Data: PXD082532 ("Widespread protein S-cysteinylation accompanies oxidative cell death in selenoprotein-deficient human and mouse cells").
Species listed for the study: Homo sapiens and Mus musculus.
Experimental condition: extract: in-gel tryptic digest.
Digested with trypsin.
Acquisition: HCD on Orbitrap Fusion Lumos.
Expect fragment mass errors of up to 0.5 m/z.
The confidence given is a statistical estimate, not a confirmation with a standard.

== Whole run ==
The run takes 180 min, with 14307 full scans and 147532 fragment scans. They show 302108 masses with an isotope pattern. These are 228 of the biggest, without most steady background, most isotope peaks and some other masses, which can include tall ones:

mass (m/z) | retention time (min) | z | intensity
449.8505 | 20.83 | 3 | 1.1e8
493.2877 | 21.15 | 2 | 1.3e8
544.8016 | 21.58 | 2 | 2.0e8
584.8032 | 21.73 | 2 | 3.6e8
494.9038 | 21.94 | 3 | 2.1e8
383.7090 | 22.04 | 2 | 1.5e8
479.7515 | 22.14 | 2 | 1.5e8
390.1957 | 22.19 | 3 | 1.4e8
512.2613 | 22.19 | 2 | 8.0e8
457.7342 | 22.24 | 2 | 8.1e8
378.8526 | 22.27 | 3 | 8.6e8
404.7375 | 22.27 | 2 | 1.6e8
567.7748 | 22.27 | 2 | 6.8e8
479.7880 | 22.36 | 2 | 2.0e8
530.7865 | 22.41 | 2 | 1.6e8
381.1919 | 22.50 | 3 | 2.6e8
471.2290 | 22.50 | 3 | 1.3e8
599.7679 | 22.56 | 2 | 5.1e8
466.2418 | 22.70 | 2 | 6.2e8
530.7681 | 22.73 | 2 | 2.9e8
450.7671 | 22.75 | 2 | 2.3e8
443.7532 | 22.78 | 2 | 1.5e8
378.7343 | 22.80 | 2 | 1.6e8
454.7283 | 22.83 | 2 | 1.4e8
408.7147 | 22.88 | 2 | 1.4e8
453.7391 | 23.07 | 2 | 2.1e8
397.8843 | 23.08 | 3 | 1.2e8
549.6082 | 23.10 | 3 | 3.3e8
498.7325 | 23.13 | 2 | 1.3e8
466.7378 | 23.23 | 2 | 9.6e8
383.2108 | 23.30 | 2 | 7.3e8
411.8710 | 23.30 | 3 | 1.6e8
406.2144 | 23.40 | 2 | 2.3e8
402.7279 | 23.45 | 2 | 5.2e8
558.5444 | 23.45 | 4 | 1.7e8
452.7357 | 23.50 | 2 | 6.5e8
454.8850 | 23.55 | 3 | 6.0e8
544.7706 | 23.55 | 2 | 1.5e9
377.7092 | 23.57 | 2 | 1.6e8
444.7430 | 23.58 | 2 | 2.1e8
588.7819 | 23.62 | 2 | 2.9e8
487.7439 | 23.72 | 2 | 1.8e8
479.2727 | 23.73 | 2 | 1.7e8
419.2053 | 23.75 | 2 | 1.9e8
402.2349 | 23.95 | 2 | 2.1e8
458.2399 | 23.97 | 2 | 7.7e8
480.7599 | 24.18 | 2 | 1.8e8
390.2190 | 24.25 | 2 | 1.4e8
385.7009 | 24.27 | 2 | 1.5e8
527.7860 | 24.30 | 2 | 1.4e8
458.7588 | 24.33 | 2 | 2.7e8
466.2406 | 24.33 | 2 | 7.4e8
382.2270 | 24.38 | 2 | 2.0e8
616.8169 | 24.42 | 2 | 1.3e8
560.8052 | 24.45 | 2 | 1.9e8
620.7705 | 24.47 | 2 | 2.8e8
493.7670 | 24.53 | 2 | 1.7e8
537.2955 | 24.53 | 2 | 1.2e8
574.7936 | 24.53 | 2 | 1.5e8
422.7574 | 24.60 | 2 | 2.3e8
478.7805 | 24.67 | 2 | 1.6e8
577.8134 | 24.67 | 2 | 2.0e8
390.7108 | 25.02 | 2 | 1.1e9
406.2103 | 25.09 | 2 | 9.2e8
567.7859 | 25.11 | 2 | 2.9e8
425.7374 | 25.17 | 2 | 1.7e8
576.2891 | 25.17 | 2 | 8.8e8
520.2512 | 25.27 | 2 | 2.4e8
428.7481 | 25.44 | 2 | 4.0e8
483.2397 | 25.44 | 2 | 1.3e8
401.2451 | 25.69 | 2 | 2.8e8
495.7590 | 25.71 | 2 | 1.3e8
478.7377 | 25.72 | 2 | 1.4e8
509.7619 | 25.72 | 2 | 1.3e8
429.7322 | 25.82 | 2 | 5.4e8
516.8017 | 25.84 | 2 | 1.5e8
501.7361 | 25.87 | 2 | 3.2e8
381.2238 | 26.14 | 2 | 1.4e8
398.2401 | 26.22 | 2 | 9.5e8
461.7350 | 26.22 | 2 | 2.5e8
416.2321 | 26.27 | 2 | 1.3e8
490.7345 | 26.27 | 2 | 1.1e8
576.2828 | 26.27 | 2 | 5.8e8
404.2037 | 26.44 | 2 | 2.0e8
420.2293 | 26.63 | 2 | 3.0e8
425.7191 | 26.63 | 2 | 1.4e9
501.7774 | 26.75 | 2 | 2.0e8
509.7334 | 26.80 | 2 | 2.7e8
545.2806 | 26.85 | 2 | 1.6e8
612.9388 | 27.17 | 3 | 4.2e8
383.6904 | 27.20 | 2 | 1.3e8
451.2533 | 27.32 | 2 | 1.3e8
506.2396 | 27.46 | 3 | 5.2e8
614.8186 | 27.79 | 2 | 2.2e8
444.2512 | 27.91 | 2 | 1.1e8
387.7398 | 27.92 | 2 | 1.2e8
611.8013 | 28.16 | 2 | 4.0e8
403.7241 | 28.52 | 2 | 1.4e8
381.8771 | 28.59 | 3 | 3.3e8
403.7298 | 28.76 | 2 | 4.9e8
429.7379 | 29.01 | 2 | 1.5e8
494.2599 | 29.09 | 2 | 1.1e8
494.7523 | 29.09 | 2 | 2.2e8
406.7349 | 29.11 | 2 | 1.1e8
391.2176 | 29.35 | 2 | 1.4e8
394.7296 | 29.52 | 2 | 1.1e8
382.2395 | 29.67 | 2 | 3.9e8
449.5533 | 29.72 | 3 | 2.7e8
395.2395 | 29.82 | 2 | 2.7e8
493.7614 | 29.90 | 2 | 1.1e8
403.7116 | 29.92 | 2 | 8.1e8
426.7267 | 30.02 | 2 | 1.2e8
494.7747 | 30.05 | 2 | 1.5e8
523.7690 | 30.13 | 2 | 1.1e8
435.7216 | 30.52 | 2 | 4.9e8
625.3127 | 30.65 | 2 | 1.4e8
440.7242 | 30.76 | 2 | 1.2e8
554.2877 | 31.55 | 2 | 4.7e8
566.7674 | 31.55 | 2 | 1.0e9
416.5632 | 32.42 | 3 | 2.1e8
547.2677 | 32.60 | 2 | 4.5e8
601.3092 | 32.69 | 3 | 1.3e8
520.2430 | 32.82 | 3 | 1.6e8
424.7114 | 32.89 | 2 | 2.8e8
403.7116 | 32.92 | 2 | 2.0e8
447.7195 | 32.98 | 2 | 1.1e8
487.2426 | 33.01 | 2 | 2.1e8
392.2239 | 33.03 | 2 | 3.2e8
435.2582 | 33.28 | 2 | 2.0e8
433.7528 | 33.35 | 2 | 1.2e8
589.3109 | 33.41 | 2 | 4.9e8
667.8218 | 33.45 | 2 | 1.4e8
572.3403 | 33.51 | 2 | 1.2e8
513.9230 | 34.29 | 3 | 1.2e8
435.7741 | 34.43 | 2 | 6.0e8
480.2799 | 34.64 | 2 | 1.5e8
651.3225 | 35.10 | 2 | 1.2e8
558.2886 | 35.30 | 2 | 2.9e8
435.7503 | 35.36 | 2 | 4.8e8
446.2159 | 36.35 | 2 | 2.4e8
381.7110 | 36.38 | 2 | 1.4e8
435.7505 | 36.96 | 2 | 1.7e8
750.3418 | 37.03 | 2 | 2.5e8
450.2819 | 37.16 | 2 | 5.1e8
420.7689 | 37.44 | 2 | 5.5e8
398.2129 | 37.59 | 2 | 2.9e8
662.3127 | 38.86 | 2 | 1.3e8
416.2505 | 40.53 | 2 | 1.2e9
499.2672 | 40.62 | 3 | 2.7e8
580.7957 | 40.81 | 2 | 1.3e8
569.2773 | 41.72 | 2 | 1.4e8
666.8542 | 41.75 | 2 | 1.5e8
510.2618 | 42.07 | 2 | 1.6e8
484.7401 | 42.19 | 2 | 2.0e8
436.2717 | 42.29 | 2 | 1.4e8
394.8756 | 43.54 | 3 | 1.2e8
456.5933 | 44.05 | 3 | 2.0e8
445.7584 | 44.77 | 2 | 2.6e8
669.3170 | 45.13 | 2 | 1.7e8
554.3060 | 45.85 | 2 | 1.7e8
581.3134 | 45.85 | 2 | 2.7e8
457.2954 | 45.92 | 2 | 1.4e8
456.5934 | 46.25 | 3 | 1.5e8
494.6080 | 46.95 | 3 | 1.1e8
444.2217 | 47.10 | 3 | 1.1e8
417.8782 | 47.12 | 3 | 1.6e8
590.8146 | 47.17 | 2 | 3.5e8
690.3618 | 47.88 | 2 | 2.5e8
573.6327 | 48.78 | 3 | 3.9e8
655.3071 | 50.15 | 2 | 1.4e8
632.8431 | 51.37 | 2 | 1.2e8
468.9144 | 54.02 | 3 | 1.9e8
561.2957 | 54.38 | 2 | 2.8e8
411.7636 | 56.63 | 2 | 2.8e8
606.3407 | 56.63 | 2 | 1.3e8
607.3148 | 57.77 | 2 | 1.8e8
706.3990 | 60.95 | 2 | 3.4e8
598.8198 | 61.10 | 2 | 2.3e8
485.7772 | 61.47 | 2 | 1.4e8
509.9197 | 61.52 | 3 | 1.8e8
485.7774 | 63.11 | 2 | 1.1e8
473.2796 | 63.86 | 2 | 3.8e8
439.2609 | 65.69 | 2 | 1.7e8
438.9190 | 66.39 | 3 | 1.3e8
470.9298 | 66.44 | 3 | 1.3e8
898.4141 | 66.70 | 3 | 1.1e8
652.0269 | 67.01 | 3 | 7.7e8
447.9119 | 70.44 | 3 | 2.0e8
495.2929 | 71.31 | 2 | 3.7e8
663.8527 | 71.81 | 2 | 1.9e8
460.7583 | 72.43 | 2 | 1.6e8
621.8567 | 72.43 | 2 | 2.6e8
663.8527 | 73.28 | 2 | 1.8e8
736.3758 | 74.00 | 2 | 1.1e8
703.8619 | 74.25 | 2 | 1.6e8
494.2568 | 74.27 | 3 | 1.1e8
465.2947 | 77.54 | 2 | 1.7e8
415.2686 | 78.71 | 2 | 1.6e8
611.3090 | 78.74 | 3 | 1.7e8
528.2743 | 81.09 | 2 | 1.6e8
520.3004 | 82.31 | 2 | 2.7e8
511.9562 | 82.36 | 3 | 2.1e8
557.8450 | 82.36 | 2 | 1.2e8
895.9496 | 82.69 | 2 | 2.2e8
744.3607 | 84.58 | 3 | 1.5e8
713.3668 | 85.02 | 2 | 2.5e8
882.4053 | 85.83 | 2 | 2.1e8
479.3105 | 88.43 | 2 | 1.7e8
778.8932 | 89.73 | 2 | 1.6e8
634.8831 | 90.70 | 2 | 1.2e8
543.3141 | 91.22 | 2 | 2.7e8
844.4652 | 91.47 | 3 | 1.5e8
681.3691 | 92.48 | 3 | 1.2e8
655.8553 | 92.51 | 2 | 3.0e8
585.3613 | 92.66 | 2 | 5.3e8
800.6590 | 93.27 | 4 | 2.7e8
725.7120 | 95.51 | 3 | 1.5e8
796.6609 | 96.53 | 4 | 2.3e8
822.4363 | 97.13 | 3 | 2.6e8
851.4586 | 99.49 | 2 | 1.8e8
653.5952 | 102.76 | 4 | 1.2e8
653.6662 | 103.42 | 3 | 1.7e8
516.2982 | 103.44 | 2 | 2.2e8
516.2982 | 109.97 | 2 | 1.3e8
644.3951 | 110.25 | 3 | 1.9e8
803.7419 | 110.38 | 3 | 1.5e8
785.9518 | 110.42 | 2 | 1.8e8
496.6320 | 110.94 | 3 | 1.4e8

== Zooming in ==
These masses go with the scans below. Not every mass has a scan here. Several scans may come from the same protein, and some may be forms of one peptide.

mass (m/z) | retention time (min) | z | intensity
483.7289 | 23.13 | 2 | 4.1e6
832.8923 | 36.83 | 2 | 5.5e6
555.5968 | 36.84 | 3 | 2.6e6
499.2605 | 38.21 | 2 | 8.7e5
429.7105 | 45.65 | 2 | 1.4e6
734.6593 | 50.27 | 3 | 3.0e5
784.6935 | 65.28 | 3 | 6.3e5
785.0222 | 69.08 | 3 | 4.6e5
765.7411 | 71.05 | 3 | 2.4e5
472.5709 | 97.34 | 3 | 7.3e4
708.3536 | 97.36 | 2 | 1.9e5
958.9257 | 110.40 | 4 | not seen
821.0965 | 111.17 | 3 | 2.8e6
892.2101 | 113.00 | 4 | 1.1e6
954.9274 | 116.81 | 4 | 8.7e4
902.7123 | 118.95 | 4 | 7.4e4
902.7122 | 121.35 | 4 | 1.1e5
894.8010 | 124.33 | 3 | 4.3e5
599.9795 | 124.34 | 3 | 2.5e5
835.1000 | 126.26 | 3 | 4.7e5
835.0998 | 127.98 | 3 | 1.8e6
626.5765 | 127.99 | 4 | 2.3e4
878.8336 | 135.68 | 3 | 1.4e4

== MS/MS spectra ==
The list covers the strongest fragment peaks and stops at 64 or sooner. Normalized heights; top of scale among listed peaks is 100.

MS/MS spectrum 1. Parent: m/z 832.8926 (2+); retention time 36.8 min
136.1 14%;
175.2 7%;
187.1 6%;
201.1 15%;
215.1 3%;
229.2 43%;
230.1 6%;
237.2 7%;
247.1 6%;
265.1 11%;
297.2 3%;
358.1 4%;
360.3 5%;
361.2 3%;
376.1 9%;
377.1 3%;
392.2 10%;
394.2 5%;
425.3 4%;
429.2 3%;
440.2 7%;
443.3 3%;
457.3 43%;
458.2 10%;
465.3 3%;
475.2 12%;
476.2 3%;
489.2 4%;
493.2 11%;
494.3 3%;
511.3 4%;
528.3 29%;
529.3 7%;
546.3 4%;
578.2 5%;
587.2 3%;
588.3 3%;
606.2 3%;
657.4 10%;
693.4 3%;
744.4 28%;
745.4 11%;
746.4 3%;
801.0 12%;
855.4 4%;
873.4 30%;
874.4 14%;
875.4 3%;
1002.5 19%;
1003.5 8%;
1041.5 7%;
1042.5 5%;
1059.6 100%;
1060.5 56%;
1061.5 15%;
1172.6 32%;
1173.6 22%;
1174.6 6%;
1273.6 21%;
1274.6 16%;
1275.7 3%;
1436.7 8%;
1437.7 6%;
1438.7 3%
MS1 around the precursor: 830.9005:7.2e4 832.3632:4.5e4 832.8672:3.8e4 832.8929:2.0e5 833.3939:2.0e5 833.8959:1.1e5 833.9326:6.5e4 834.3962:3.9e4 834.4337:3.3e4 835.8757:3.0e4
Identified fragments: 175.2 y1, 360.3 y3, 457.3 y4, 528.3 y5, 657.4 y6, 744.4 y7, 873.4 y8, 1002.5 y9, 1059.6 y10, 1172.6 y11, 1273.6 y12, 1436.7 y13, 229.2 b2, 392.2 b3, 493.2 b4, 606.2 b5, 440.2 y4-NH3, 511.3 y5-NH3, 855.4 y8-H2O, 1041.5 y10-H2O, 475.2 b4-H2O, 201.1 a2, 465.3 a4, 136.1 immonium Y, 458.2 y4 M+1, 494.3 b4 M+1, 529.3 y5 M+1, 745.4 y7 M+1, 874.4 y8 M+1, 1003.5 y9 M+1, 1060.5 y10 M+1, 1173.6 y11 M+1, 1274.6 y12 M+1, 1437.7 y13 M+1
Call: VEYTLGEESEAPGQR (confidence 0.99)

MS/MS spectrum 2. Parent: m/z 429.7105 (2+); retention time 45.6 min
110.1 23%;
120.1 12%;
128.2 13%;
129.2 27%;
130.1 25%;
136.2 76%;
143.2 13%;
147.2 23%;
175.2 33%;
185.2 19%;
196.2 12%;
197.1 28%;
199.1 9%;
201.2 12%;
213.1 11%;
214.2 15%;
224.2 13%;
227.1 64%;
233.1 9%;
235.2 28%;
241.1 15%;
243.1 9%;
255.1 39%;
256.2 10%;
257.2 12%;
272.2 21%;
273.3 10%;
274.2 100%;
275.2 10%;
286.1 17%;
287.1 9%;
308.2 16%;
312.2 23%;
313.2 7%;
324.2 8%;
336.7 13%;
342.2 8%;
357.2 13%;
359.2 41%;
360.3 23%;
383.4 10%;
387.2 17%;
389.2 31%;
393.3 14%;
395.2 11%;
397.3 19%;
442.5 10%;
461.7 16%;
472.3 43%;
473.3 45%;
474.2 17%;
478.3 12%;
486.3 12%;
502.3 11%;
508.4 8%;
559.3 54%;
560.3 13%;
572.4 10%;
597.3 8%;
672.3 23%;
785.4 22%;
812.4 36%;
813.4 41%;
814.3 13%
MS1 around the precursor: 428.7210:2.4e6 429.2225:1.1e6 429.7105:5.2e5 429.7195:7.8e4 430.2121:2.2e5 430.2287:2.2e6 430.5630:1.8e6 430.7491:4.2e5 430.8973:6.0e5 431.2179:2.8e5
Identified fragments: 175.2 y1, 274.2 y2, 389.2 y3, 502.3 y4, 559.3 y5, 357.2 b3, 257.2 y2-NH3, 201.2 a1, 272.2 a2, 560.3 y5 M+1
Call: C[Nethylmaleimide]AGIDVR (confidence 0.95)

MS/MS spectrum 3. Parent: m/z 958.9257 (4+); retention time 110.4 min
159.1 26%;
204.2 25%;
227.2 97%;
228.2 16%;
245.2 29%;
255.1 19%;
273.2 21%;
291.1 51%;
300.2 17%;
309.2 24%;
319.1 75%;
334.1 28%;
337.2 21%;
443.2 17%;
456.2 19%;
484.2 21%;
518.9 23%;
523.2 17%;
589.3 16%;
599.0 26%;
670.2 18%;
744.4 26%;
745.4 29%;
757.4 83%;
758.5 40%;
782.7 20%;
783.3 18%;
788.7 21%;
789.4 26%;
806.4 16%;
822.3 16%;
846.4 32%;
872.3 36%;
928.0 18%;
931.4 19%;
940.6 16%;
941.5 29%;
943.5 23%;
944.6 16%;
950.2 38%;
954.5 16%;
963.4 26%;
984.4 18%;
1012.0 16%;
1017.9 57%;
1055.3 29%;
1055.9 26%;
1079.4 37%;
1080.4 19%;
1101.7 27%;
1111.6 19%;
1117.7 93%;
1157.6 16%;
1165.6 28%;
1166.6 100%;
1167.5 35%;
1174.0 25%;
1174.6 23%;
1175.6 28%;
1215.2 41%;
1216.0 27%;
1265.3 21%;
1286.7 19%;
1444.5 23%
Identified fragments: 204.2 y2, 589.3 y5, 757.4 y7, 872.3 y8, 1174.6 y11, 745.4 y13++, 1101.7 y19++, 1165.6 y20++, 1215.2 y21++, 1444.5 y25++, 963.4 y25+++, 1017.9 y26+++, 1055.3 y27+++, 1117.7 y29+++, 1166.6 y30+++, 337.2 b2, 484.2 b3, 599.0 b4, 670.2 b5, 783.3 b6, 443.2 y4-NH3, 319.1 b2-H2O, 309.2 a2, 456.2 a3, 954.5 p-H2O++++, 159.1 immonium W, 758.5 y7 M+1
Call: [Acetyl]-M[Oxidation]FFDALYDEDVVKEDAFYSWESSKDPAEQQGK (confidence 0.80)

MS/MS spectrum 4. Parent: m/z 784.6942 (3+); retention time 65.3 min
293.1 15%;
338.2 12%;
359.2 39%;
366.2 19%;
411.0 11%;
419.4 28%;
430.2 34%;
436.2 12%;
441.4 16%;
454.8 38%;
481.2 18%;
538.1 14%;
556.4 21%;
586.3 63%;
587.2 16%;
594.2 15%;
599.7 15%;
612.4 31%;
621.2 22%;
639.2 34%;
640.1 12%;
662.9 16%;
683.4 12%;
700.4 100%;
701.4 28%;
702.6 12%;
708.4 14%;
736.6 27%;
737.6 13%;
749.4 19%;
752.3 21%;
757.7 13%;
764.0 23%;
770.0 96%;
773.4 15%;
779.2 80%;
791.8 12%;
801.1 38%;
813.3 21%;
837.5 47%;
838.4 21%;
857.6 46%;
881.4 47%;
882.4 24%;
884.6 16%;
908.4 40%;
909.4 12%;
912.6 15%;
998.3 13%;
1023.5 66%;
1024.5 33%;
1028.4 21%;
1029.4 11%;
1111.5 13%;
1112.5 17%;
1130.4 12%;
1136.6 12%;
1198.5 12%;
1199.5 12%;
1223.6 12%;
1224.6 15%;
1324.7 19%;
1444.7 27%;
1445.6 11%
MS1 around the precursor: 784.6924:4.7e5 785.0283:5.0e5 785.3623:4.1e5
Identified fragments: 359.2 y3, 430.2 y4, 586.3 y6, 700.4 y7, 837.5 y8, 419.4 y8++, 908.4 y9, 454.8 y9++, 1023.5 y10, 1136.6 y11, 1223.6 y12, 612.4 y12++, 1324.7 y13, 662.9 y13++, 736.6 y14++, 801.1 y15++, 857.6 y16++, 366.2 b2, 481.2 b3, 538.1 b4, 639.2 b5, 752.3 b6, 881.4 b7, 441.4 b7++, 1028.4 b8, 1444.7 b12, 912.6 b16++, 683.4 y7-NH3, 621.2 b5-H2O, 1111.5 b9-H2O, 1198.5 b10-H2O, 749.4 b13-H2O++, 338.2 a2, 587.2 y6 M+1, 640.1 b5 M+1, 701.4 y7 M+1, 838.4 y8 M+1, 882.4 b7 M+1, 909.4 y9 M+1, 1024.5 y10 M+1, 1029.4 b8 M+1, 1445.6 b12 M+1
Call: C[Nethylmaleimide]HDGTIEFTSIDAHNGVAPSR (confidence 0.99)

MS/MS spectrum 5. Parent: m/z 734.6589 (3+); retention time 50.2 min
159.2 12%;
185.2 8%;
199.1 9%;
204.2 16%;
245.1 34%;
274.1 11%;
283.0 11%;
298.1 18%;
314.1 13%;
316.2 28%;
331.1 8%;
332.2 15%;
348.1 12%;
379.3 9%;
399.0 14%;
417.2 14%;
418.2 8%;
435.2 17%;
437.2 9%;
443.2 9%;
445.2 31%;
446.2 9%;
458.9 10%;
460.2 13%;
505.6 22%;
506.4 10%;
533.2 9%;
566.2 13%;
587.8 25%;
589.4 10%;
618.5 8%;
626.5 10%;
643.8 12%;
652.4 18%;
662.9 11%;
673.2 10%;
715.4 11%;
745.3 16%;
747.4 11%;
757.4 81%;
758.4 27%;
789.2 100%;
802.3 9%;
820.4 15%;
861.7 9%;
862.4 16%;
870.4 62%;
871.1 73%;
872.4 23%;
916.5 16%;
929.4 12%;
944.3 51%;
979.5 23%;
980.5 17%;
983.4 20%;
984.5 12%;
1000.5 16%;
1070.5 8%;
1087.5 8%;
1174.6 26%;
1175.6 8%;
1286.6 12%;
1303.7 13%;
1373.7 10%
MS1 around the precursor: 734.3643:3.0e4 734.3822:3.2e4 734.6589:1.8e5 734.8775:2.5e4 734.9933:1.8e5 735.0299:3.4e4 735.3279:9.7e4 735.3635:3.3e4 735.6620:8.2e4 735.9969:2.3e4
Identified fragments: 204.2 y2, 332.2 y3, 460.2 y4, 589.4 y5, 331.1 y6++, 757.4 y7, 379.3 y7++, 872.4 y8, 1087.5 y10, 1174.6 y11, 587.8 y11++, 1303.7 y12, 652.4 y12++, 745.3 y13++, 789.2 y14++, 870.4 y15++, 944.3 y16++, 979.5 y17++, 245.1 b2, 316.2 b3, 1070.5 y10-NH3, 1286.6 y12-NH3, 298.1 b3-H2O, 445.2 b4-H2O, 435.2 a4 or y12+++, 159.2 immonium W, 446.2 b4-H2O M+1, 758.4 y7 M+1, 1175.6 y11 M+1
Call: EDAFYSWESSKDPAEQQGK (confidence 0.99)

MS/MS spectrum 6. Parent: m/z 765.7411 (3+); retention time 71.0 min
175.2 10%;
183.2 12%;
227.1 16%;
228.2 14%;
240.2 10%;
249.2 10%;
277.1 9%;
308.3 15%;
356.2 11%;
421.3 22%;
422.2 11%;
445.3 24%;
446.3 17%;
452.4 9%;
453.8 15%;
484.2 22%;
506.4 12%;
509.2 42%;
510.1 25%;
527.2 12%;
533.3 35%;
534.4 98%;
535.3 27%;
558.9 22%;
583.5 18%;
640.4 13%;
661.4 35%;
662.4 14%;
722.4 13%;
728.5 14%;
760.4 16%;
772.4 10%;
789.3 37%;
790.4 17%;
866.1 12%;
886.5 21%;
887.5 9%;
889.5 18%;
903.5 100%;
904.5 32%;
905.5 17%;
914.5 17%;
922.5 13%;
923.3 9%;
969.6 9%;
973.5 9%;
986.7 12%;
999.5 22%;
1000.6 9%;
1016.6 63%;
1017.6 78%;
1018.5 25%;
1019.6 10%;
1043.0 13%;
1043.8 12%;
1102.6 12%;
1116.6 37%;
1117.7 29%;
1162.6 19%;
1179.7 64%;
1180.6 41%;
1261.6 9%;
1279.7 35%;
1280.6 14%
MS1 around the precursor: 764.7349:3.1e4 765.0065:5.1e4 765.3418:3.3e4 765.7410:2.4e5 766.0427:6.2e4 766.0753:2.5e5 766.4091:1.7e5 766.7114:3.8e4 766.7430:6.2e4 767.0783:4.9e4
Identified fragments: 175.2 y1, 446.3 y4, 533.3 y5, 661.4 y6, 789.3 y7, 903.5 y8, 452.4 y8++, 1016.6 y9, 1179.7 y10, 308.3 b3, 421.3 b4, 534.4 b5, 760.4 b7, 889.5 b8, 445.3 b8++, 1017.6 b9, 1116.6 b10, 558.9 b10++, 1279.7 b11, 772.4 y7-NH3, 1162.6 y10-NH3, 506.4 a5, 509.2 b9++ or y9++, 999.5 b9-H2O or y9-NH3, 535.3 b5 M+1, 662.4 y6 M+1, 790.4 y7 M+1, 904.5 y8 M+1, 1018.5 b9 M+1, 1117.7 b10 M+1, 1180.6 y10 M+1, 1280.6 b11 M+1
Call: IGHLLPEEQVYLNQQSGTIR (confidence 0.99)

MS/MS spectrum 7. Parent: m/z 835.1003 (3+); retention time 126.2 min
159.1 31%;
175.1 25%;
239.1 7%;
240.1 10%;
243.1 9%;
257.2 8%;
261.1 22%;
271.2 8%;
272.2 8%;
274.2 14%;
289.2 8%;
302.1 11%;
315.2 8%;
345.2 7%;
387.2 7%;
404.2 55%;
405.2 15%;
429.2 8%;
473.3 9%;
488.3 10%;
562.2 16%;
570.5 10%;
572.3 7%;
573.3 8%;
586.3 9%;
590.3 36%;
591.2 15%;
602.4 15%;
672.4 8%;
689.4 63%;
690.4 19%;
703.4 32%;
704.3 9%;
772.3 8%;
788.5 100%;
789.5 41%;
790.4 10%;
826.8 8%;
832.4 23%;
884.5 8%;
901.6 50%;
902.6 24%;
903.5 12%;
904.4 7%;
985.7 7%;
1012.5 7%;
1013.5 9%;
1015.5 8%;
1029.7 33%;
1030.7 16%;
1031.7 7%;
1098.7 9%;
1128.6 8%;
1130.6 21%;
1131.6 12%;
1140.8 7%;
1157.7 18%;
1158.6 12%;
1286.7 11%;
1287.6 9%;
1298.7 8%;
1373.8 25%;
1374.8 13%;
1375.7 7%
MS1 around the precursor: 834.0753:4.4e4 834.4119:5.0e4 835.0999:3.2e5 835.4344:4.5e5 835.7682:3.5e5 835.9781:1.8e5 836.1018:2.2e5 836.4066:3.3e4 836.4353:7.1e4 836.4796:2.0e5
Identified fragments: 175.1 y1, 274.2 y2, 387.2 y3, 488.3 y4, 602.4 y5, 689.4 y6, 345.2 y6++, 788.5 y7, 901.6 y8, 1029.7 y9, 1157.7 y10, 1286.7 y11, 1373.8 y12, 289.2 b2, 404.2 b3, 590.3 b4, 703.4 b5, 832.4 b6, 1130.6 b9, 257.2 y2-NH3, 672.4 y6-NH3, 884.5 y8-NH3, 1012.5 y9-NH3, 1140.8 y10-NH3, 570.5 y10-H2O++, 271.2 b2-H2O, 572.3 b4-H2O, 261.1 a2, 159.1 immonium W, 405.2 b3 M+1, 591.2 b4 M+1, 690.4 y6 M+1, 704.3 b5 M+1, 789.5 y7 M+1, 902.6 y8 M+1, 1030.7 y9 M+1, 1131.6 b9 M+1, 1158.6 y10 M+1, 1287.6 y11 M+1, 1374.8 y12 M+1
Call: [Acetyl]-VFDWIEANLSEQQIVSNTLVR (confidence 0.85)

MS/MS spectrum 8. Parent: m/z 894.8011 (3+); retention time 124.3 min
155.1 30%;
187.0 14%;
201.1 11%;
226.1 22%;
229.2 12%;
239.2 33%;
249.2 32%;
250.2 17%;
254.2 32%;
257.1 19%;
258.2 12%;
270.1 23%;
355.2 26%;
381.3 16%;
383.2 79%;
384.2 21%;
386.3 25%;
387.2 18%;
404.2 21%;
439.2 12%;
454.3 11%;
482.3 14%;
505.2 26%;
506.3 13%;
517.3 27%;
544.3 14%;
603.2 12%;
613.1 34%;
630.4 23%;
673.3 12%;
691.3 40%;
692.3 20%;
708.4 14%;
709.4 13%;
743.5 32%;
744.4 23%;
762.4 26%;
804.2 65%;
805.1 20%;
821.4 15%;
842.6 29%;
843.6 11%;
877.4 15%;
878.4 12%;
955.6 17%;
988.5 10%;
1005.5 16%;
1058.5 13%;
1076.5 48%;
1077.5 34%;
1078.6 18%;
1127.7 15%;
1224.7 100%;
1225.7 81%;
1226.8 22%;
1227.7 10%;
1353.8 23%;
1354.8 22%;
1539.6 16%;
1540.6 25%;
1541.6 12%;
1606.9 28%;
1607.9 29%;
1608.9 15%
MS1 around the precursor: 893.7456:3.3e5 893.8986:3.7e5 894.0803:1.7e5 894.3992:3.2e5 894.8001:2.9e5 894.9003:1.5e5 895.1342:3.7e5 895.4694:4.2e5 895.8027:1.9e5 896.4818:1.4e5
Identified fragments: 517.3 y4, 630.4 y5, 743.5 y6, 842.6 y7, 955.6 y8, 1127.7 y10, 1224.7 y11, 613.1 y11++, 1353.8 y12, 1606.9 y15, 804.2 y15++, 257.1 b2, 505.2 b4, 691.3 b6, 762.4 b7, 877.4 b8, 439.2 b8++, 1005.5 b9, 1076.5 b10, 239.2 b2-H2O, 544.3 b5-H2O, 673.3 b6-H2O, 988.5 b9-NH3, 1058.5 b10-H2O, 229.2 a2, 386.3 b3-H2O or y3-H2O, 404.2 y3 or b3, 692.3 b6 M+1, 843.6 y7 M+1, 1077.5 b10 M+1, 1225.7 y11 M+1, 1354.8 y12 M+1, 1607.9 y15 M+1
Call: [Acetyl]-ITFTGEADQAPGVEPGDIVLLLQEK (confidence 0.85)

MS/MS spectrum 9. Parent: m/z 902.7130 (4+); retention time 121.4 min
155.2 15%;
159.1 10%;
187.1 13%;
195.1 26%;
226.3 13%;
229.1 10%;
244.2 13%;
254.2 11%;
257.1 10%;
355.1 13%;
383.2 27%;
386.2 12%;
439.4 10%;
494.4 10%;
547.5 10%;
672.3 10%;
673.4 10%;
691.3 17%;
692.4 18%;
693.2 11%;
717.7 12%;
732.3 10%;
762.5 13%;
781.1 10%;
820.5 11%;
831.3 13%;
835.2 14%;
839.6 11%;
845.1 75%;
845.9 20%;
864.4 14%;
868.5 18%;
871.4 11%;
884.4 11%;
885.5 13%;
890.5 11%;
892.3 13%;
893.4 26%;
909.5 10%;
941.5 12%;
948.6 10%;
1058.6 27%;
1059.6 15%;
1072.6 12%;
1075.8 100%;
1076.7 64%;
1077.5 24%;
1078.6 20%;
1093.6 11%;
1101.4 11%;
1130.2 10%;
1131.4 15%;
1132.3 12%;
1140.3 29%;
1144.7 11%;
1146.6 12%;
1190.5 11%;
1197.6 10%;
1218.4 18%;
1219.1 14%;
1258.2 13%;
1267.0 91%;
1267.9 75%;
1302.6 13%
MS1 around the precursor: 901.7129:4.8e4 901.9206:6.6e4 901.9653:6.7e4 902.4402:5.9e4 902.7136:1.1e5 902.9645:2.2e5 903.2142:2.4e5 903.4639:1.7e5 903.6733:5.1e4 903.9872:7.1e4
Identified fragments: 1072.6 y8, 835.2 y13++, 1075.8 y18++, 717.7 y18+++, 1218.4 y21++, 1267.0 y22++, 845.1 y22+++, 1302.6 y23++, 257.1 b2, 691.3 b6, 762.5 b7, 864.4 b17++, 386.2 b3-H2O, 229.1 a2, 1140.3 y19++ or b22++
Call: [Acetyl]-ITFTGEADQAPGVEPGDIVLLLQEKEHEVFQR (confidence 0.30)

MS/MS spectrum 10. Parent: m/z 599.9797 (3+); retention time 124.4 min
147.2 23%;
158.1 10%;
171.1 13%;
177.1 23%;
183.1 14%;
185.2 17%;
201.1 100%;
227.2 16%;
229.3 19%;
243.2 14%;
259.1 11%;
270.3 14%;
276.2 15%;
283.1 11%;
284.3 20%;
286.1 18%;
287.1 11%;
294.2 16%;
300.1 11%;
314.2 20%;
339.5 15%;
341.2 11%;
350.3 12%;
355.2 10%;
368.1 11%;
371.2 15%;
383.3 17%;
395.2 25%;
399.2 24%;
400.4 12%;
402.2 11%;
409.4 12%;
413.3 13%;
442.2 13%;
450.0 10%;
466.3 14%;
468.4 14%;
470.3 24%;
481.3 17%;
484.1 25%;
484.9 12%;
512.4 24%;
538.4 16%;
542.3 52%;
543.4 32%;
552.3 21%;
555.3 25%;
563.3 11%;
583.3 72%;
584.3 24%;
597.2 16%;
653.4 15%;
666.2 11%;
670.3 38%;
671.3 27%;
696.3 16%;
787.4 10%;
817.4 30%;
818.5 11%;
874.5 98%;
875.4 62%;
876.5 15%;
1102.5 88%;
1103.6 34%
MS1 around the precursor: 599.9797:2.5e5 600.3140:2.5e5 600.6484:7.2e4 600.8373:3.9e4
Identified fragments: 147.2 y1, 294.2 y2, 395.2 y3, 542.3 y4, 670.3 y5, 817.4 y6, 409.4 y6++, 874.5 y7, 1102.5 y8, 171.1 b2, 284.3 b3, 383.3 b4, 512.4 b5, 583.3 b6, 696.3 b7, 276.2 y2-H2O, 653.4 y5-NH3, 555.3 a6, 584.3 b6 M+1, 818.5 y6 M+1, 875.4 y7 M+1, 1103.6 y8 M+1
Call: IGLVEALC[Nethylmaleimide]GFQFTFK (confidence 0.99)

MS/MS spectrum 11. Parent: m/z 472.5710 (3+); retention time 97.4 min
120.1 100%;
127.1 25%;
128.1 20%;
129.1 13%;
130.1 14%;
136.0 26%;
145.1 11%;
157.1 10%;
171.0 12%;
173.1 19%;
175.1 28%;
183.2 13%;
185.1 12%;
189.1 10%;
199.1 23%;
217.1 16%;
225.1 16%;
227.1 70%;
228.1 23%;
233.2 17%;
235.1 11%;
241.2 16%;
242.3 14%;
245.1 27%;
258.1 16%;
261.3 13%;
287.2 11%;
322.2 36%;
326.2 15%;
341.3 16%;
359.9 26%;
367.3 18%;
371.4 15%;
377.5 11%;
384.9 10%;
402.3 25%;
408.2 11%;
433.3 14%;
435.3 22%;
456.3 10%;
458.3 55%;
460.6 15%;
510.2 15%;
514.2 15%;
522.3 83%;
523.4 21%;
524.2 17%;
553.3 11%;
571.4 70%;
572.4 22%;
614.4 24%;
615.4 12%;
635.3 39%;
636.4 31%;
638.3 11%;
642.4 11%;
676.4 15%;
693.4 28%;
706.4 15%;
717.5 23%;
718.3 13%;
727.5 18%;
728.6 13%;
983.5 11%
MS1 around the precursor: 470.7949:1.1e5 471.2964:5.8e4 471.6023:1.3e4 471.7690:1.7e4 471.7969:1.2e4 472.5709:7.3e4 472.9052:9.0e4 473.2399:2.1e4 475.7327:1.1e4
Identified fragments: 175.1 y1, 322.2 y2, 435.3 y3, 522.3 y4, 635.3 y5, 706.4 y6, 983.5 y8, 173.1 b2, 433.3 b4, 157.1 y1-H2O, 145.1 a2, 120.1 immonium F, 136.0 immonium Y, 523.4 y4 M+1
Call: GDFLNYALSLM[Oxidation]R (confidence 0.99)

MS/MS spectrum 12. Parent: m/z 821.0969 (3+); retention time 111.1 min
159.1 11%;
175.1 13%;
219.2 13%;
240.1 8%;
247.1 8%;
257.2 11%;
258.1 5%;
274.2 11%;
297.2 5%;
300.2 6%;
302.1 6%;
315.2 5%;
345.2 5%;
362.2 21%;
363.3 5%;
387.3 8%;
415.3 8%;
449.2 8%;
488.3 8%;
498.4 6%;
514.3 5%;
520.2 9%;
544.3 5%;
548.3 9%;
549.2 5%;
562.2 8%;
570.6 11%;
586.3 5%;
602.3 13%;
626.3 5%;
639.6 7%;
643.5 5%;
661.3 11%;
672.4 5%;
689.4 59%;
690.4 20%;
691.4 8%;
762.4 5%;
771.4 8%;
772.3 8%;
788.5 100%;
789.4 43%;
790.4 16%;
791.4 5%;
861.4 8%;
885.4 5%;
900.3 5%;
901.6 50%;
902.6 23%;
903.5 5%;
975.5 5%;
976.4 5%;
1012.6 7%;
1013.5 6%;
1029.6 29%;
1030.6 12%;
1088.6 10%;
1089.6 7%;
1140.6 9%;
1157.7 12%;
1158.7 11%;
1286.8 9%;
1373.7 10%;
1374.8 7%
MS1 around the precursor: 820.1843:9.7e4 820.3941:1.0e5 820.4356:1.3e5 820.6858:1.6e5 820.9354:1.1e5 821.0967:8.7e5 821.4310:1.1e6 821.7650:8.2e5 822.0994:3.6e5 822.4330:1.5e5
Against scan 7, the neutral mass is about 42.01 Da lighter. The peaks in common include that scan's y5, y6, y7, y8, y9, y10, y11 and y12. Moved by the same mass: scan 7's b2 to 247.1, b3 to 362.2, b4 to 548.3, b5 to 661.3, b9 to 1088.6.
Identified fragments: 175.1 y1, 274.2 y2, 387.3 y3, 488.3 y4, 602.3 y5, 689.4 y6, 788.5 y7, 901.6 y8, 1029.6 y9, 1157.7 y10, 1286.8 y11, 1373.7 y12, 247.1 b2, 362.2 b3, 548.3 b4, 661.3 b5, 861.4 b7, 975.5 b8, 1088.6 b9, 257.2 y2-NH3, 672.4 y6-NH3, 771.4 y7-NH3, 1012.6 y9-NH3, 219.2 a2, 520.2 a4, 762.4 a6, 159.1 immonium W, 363.3 b3 M+1, 690.4 y6 M+1, 789.4 y7 M+1, 902.6 y8 M+1, 1030.6 y9 M+1, 1089.6 b9 M+1, 1374.8 y12 M+1
Call: VFDWIEANLSEQQIVSNTLVR (confidence 0.99)

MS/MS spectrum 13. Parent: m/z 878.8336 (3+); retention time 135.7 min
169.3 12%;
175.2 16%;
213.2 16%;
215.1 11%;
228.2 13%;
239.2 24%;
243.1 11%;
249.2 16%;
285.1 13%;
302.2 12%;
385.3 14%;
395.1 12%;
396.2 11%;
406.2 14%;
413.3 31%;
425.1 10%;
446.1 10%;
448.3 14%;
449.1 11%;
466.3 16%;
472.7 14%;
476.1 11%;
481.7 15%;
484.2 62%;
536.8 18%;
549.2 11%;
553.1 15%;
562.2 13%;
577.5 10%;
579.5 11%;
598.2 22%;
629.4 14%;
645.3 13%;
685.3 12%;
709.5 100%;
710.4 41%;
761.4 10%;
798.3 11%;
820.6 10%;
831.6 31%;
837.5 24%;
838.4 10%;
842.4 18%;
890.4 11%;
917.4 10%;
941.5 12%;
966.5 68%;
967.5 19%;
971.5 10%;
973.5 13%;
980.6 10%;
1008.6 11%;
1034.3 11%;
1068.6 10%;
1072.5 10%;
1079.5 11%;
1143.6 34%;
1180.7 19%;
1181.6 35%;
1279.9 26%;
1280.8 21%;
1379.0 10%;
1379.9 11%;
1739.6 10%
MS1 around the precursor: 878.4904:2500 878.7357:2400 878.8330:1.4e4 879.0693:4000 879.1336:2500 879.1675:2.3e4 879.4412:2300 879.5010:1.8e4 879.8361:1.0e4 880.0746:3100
Identified fragments: 175.2 y1, 709.5 y6, 837.5 y7, 966.5 y8, 1079.5 y9, 1180.7 y10, 1279.9 y11, 1379.0 y12, 285.1 b2, 413.3 b3, 484.2 b4, 831.6 b7, 1072.5 b9, 1143.6 b10, 820.6 y7-NH3, 395.1 b3-H2O, 466.3 b4-H2O, 579.5 b5-H2O, 385.3 a3, 710.4 y6 M+1, 838.4 y7 M+1, 967.5 y8 M+1, 1280.8 y11 M+1, 1379.9 y12 M+1
Call: [Acetyl]-ELQALYALQALVVTLEQPPNLLR (confidence 0.70)

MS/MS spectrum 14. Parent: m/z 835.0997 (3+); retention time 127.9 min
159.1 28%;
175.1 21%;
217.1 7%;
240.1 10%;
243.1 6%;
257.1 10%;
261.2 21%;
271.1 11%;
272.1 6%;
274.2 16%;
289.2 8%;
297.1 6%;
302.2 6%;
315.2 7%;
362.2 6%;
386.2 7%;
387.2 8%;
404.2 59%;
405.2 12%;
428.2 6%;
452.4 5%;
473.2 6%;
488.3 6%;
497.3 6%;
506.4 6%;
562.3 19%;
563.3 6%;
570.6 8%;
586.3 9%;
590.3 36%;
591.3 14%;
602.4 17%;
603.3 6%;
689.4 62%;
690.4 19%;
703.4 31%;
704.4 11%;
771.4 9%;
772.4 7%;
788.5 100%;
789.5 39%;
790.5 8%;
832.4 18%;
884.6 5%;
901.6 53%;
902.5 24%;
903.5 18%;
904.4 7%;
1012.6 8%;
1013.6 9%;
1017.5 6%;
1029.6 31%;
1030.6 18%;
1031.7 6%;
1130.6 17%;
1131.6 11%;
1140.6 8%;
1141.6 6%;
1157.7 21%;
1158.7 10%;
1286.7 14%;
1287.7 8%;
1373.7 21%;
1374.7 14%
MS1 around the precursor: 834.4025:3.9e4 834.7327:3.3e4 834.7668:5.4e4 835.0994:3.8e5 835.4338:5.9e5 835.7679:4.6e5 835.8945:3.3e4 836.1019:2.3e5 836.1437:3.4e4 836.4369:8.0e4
The same precursor as scan 7, but 2 min later. Recurring here: scan 7's y5, y6, y7, y8, y9, y10, y11 and y12.
Identified fragments: 175.1 y1, 274.2 y2, 387.2 y3, 488.3 y4, 602.4 y5, 689.4 y6, 788.5 y7, 901.6 y8, 1029.6 y9, 1157.7 y10, 1286.7 y11, 1373.7 y12, 289.2 b2, 404.2 b3, 590.3 b4, 703.4 b5, 832.4 b6, 1017.5 b8, 1130.6 b9, 257.1 y2-NH3, 771.4 y7-NH3, 884.6 y8-NH3, 1012.6 y9-NH3, 271.1 b2-H2O, 386.2 b3-H2O, 261.2 a2, 562.3 a4, 159.1 immonium W, 405.2 b3 M+1, 591.3 b4 M+1, 603.3 y5 M+1, 690.4 y6 M+1, 704.4 b5 M+1, 789.5 y7 M+1, 902.5 y8 M+1, 1030.6 y9 M+1, 1131.6 b9 M+1, 1158.7 y10 M+1, 1287.7 y11 M+1, 1374.7 y12 M+1
Call: [Acetyl]-VFDWIEANLSEQQIVSNTLVR (confidence 0.90)

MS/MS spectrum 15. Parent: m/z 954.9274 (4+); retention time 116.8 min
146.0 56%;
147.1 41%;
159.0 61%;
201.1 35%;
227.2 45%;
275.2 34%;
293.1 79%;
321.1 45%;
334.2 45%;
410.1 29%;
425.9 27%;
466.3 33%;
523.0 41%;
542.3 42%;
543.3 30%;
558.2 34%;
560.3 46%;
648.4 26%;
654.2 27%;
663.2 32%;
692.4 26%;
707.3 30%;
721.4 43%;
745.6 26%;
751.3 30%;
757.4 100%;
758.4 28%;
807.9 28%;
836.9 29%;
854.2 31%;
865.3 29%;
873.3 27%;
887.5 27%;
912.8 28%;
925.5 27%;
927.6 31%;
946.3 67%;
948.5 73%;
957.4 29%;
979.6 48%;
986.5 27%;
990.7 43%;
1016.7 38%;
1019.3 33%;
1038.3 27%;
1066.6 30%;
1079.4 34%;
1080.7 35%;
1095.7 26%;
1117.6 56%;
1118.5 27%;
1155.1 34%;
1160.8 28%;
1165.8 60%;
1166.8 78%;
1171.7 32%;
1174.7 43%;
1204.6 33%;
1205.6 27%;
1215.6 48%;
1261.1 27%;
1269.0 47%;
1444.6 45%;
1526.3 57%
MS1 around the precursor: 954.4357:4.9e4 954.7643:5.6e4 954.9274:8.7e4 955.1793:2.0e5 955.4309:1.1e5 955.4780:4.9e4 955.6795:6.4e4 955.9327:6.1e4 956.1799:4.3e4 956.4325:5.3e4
Identified fragments: 147.1 y1, 757.4 y7, 1174.7 y11, 745.6 y13++, 979.6 y17++, 1165.8 y20++, 1444.6 y25++, 321.1 b2, 654.2 b5, 873.3 b14++, 146.0 a1, 293.1 a2, 159.0 immonium W, 758.4 y7 M+1
Call: [Delta:H(2)C(2)]-M[Oxidation]FFDALYDEDVVKEDAFYSWESSKDPAEQQGK (confidence 0.35)

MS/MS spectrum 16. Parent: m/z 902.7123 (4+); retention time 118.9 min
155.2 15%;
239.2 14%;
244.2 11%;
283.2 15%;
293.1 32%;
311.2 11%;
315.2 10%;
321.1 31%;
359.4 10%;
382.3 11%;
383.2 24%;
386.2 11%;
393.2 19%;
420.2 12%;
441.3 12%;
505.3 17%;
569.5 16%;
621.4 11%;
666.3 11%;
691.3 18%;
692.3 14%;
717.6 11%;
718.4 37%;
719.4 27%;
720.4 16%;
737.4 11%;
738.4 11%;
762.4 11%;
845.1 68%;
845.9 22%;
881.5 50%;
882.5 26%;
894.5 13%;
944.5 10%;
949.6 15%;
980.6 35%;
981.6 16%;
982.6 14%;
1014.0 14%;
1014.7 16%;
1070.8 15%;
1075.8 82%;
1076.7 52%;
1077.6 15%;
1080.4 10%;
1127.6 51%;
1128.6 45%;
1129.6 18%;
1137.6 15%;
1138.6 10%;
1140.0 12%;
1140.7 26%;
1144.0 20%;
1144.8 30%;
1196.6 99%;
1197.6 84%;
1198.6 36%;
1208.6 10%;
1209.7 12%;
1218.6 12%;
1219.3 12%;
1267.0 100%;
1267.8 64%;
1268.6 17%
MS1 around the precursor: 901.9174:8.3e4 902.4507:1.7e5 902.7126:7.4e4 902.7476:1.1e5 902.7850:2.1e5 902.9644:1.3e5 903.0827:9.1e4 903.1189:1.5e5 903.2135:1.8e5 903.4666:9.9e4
Identified fragments: 944.5 y7, 666.3 y16+++, 1075.8 y18++, 717.6 y18+++, 1218.6 y21++, 1267.0 y22++, 845.1 y22+++, 949.6 y25+++, 505.3 b4, 691.3 b6, 762.4 b7, 239.2 b2-H2O, 386.2 b3-H2O, 1140.0 y19++ or b22++
Call: [Acetyl]-ITFTGEADQAPGVEPGDIVLLLQEKEHEVFQR (confidence 0.25)

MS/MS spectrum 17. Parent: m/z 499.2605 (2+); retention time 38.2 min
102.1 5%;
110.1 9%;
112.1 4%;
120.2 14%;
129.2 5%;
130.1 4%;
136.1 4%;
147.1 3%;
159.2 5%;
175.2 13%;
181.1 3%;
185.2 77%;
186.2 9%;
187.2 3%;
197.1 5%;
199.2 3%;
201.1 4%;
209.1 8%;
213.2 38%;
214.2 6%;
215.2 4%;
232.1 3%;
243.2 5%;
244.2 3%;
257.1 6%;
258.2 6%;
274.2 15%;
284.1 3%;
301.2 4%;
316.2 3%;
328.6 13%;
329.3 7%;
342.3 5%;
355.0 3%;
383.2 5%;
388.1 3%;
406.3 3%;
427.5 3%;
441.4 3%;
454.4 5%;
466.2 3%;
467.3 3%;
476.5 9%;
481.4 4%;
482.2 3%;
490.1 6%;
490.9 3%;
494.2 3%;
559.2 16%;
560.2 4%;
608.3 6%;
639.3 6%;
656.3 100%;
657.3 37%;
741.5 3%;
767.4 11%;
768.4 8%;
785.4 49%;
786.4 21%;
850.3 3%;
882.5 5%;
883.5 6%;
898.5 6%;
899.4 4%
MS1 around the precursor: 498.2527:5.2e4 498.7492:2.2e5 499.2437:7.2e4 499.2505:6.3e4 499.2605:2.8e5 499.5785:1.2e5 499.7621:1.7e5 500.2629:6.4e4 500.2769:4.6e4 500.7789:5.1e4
Identified fragments: 175.2 y1, 274.2 y2, 559.2 y4, 656.3 y5, 328.6 y5++, 785.4 y6, 898.5 y7, 213.2 b2, 342.3 b3, 639.3 y5-NH3, 767.4 y6-H2O, 185.2 a2, 560.2 y4 M+1, 657.3 y5 M+1, 786.4 y6 M+1, 899.4 y7 M+1
Call: VIEPGC[Nethylmaleimide]VR (confidence 0.99)

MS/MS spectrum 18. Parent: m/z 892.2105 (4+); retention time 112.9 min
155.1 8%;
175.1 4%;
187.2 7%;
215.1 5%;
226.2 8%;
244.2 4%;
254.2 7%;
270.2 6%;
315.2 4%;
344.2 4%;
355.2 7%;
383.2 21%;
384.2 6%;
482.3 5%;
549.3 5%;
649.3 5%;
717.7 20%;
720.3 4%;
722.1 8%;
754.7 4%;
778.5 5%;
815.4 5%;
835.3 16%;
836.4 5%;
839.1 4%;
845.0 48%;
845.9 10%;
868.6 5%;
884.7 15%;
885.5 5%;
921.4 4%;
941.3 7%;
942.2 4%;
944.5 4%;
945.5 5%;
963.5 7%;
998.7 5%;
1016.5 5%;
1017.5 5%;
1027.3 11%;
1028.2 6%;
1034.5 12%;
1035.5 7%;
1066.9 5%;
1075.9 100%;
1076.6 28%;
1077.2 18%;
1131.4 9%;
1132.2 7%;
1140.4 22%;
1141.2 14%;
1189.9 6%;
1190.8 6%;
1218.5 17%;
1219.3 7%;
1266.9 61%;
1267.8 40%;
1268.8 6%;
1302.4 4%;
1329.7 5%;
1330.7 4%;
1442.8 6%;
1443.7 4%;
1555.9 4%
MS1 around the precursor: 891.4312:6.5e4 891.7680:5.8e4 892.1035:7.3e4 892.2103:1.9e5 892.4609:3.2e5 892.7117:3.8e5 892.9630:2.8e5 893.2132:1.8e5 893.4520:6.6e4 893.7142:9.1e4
Identified fragments: 175.1 y1, 549.3 y4, 815.4 y6, 944.5 y7, 1329.7 y10, 1442.8 y11, 722.1 y11++, 1555.9 y12, 778.5 y12++, 884.7 y14++, 998.7 y16++, 1027.3 y17++, 1075.9 y18++, 717.7 y18+++, 1140.4 y19++, 1189.9 y20++, 1218.5 y21++, 1266.9 y22++, 845.0 y22+++, 868.6 y23+++, 215.1 b2, 649.3 b6, 720.3 b7, 835.3 b8, 963.5 b9, 1034.5 b10, 344.2 b3-H2O, 945.5 b9-H2O, 187.2 a2, 1131.4 b11 or b31+++, 836.4 b8 M+1, 1035.5 b10 M+1, 1330.7 y10 M+1, 1443.7 y11 M+1
Call: ITFTGEADQAPGVEPGDIVLLLQEKEHEVFQR (confidence 0.99)

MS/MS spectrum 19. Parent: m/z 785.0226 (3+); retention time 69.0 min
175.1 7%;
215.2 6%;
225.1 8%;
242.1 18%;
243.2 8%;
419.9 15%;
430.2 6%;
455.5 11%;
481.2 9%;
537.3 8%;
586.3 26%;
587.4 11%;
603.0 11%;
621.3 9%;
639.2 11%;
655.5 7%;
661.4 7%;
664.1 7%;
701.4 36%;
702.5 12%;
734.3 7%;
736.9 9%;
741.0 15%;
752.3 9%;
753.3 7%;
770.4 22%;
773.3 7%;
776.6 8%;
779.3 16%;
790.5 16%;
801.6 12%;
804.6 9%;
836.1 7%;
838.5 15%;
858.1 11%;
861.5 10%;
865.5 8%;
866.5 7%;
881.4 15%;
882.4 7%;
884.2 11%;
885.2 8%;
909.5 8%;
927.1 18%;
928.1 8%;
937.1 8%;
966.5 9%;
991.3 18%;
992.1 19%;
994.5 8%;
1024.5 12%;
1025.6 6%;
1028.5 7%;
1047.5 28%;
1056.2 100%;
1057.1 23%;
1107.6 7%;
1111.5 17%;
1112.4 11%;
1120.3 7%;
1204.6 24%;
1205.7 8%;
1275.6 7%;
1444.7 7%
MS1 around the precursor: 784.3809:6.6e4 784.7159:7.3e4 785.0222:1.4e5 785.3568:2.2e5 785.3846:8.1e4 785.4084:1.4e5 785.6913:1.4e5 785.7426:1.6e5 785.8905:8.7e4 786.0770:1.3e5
Against scan 4, this peptide measures about 0.99 Da heavier. Recurring here: scan 4's b6, b7, b8, b12, y4, y6, y8++ and y14++.
Identified fragments: 175.1 y1, 430.2 y4, 586.3 y6, 701.4 y7, 838.5 y8, 419.9 y8++, 909.5 y9, 455.5 y9++, 1024.5 y10, 736.9 y14++, 801.6 y15++, 858.1 y16++, 937.1 y18++, 994.5 y19++, 481.2 b3, 639.2 b5, 752.3 b6, 881.4 b7, 1028.5 b8, 1444.7 b12, 884.2 b15++, 621.3 b5-H2O, 734.3 b6-H2O, 1111.5 b9-H2O, 779.3 p-H2O+++, 587.4 y6 M+1, 702.5 y7 M+1, 882.4 b7 M+1, 1025.6 y10 M+1, 1112.4 b9-H2O M+1
Call: C[Nethylmaleimide]HDGTIEFTSIDAHN[Deamidated]GVAPSR (confidence 0.98)

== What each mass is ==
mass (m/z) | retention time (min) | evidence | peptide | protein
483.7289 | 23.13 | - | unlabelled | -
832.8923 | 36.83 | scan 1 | VEYTLGEESEAPGQR | EIF4G1
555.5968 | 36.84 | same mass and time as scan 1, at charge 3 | VEYTLGEESEAPGQR | EIF4G1
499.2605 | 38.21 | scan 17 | VIEPGC[Nethylmaleimide]VR | DNAJA2
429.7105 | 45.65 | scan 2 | C[Nethylmaleimide]AGIDVR | METAP2
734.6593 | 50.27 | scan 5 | EDAFYSWESSKDPAEQQGK | EIF4G1
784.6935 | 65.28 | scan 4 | C[Nethylmaleimide]HDGTIEFTSIDAHNGVAPSR | VRK1
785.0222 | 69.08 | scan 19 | C[Nethylmaleimide]HDGTIEFTSIDAHN[Deamidated]GVAPSR | VRK1
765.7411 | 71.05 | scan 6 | IGHLLPEEQVYLNQQSGTIR | UBR5
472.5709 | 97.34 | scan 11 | GDFLNYALSLM[Oxidation]R | UBR5
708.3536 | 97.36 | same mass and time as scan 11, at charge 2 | GDFLNYALSLM[Oxidation]R | UBR5
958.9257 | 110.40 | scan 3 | [Acetyl]-M[Oxidation]FFDALYDEDVVKEDAFYSWESSKDPAEQQGK (uncertain) | EIF4G1, if the peptide is right
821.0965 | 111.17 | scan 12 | VFDWIEANLSEQQIVSNTLVR | EIF4G1
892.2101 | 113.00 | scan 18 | ITFTGEADQAPGVEPGDIVLLLQEKEHEVFQR | DNAJA2
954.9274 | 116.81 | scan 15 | [Delta:H(2)C(2)]-M[Oxidation]FFDALYDEDVVKEDAFYSWESSKDPAEQQGK (only a guess) | EIF4G1, if the peptide is right
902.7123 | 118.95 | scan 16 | [Acetyl]-ITFTGEADQAPGVEPGDIVLLLQEKEHEVFQR (only a guess) | DNAJA2, if the peptide is right
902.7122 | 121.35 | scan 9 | [Acetyl]-ITFTGEADQAPGVEPGDIVLLLQEKEHEVFQR (only a guess) | DNAJA2, if the peptide is right
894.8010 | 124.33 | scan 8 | [Acetyl]-ITFTGEADQAPGVEPGDIVLLLQEK | DNAJA2
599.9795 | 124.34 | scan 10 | IGLVEALC[Nethylmaleimide]GFQFTFK | DNAJA2
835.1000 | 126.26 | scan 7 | [Acetyl]-VFDWIEANLSEQQIVSNTLVR | EIF4G1
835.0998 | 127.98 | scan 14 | [Acetyl]-VFDWIEANLSEQQIVSNTLVR | EIF4G1
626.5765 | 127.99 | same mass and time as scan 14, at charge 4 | [Acetyl]-VFDWIEANLSEQQIVSNTLVR | EIF4G1
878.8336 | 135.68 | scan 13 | [Acetyl]-ELQALYALQALVVTLEQPPNLLR (uncertain) | EIF4G1, if the peptide is right

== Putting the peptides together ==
- Scans 1, 5, 7, 12 and 14: 3 peptides of Eukaryotic translation initiation factor 4 gamma 1 (EIF4G1, Q04637, Homo sapiens). These scans cover residues 1422-1436, 1460-1480 and 1557-1575 of its 1599 residues. Scans 3, 13 and 15 may belong here too.
- Scans 6 and 11: 2 peptides of E3 ubiquitin-protein ligase UBR5 (UBR5, O95071, Homo sapiens). These scans cover residues 1360-1379 and 1915-1926 of its 2799 residues.
- Scans 8, 10, 17 and 18: 4 peptides of DnaJ homolog subfamily A member 2 (DNAJA2, O60884, Homo sapiens). These scans cover residues 231-262, 273-287 and 303-310 of its 412 residues. Scans 9 and 16 may belong here too.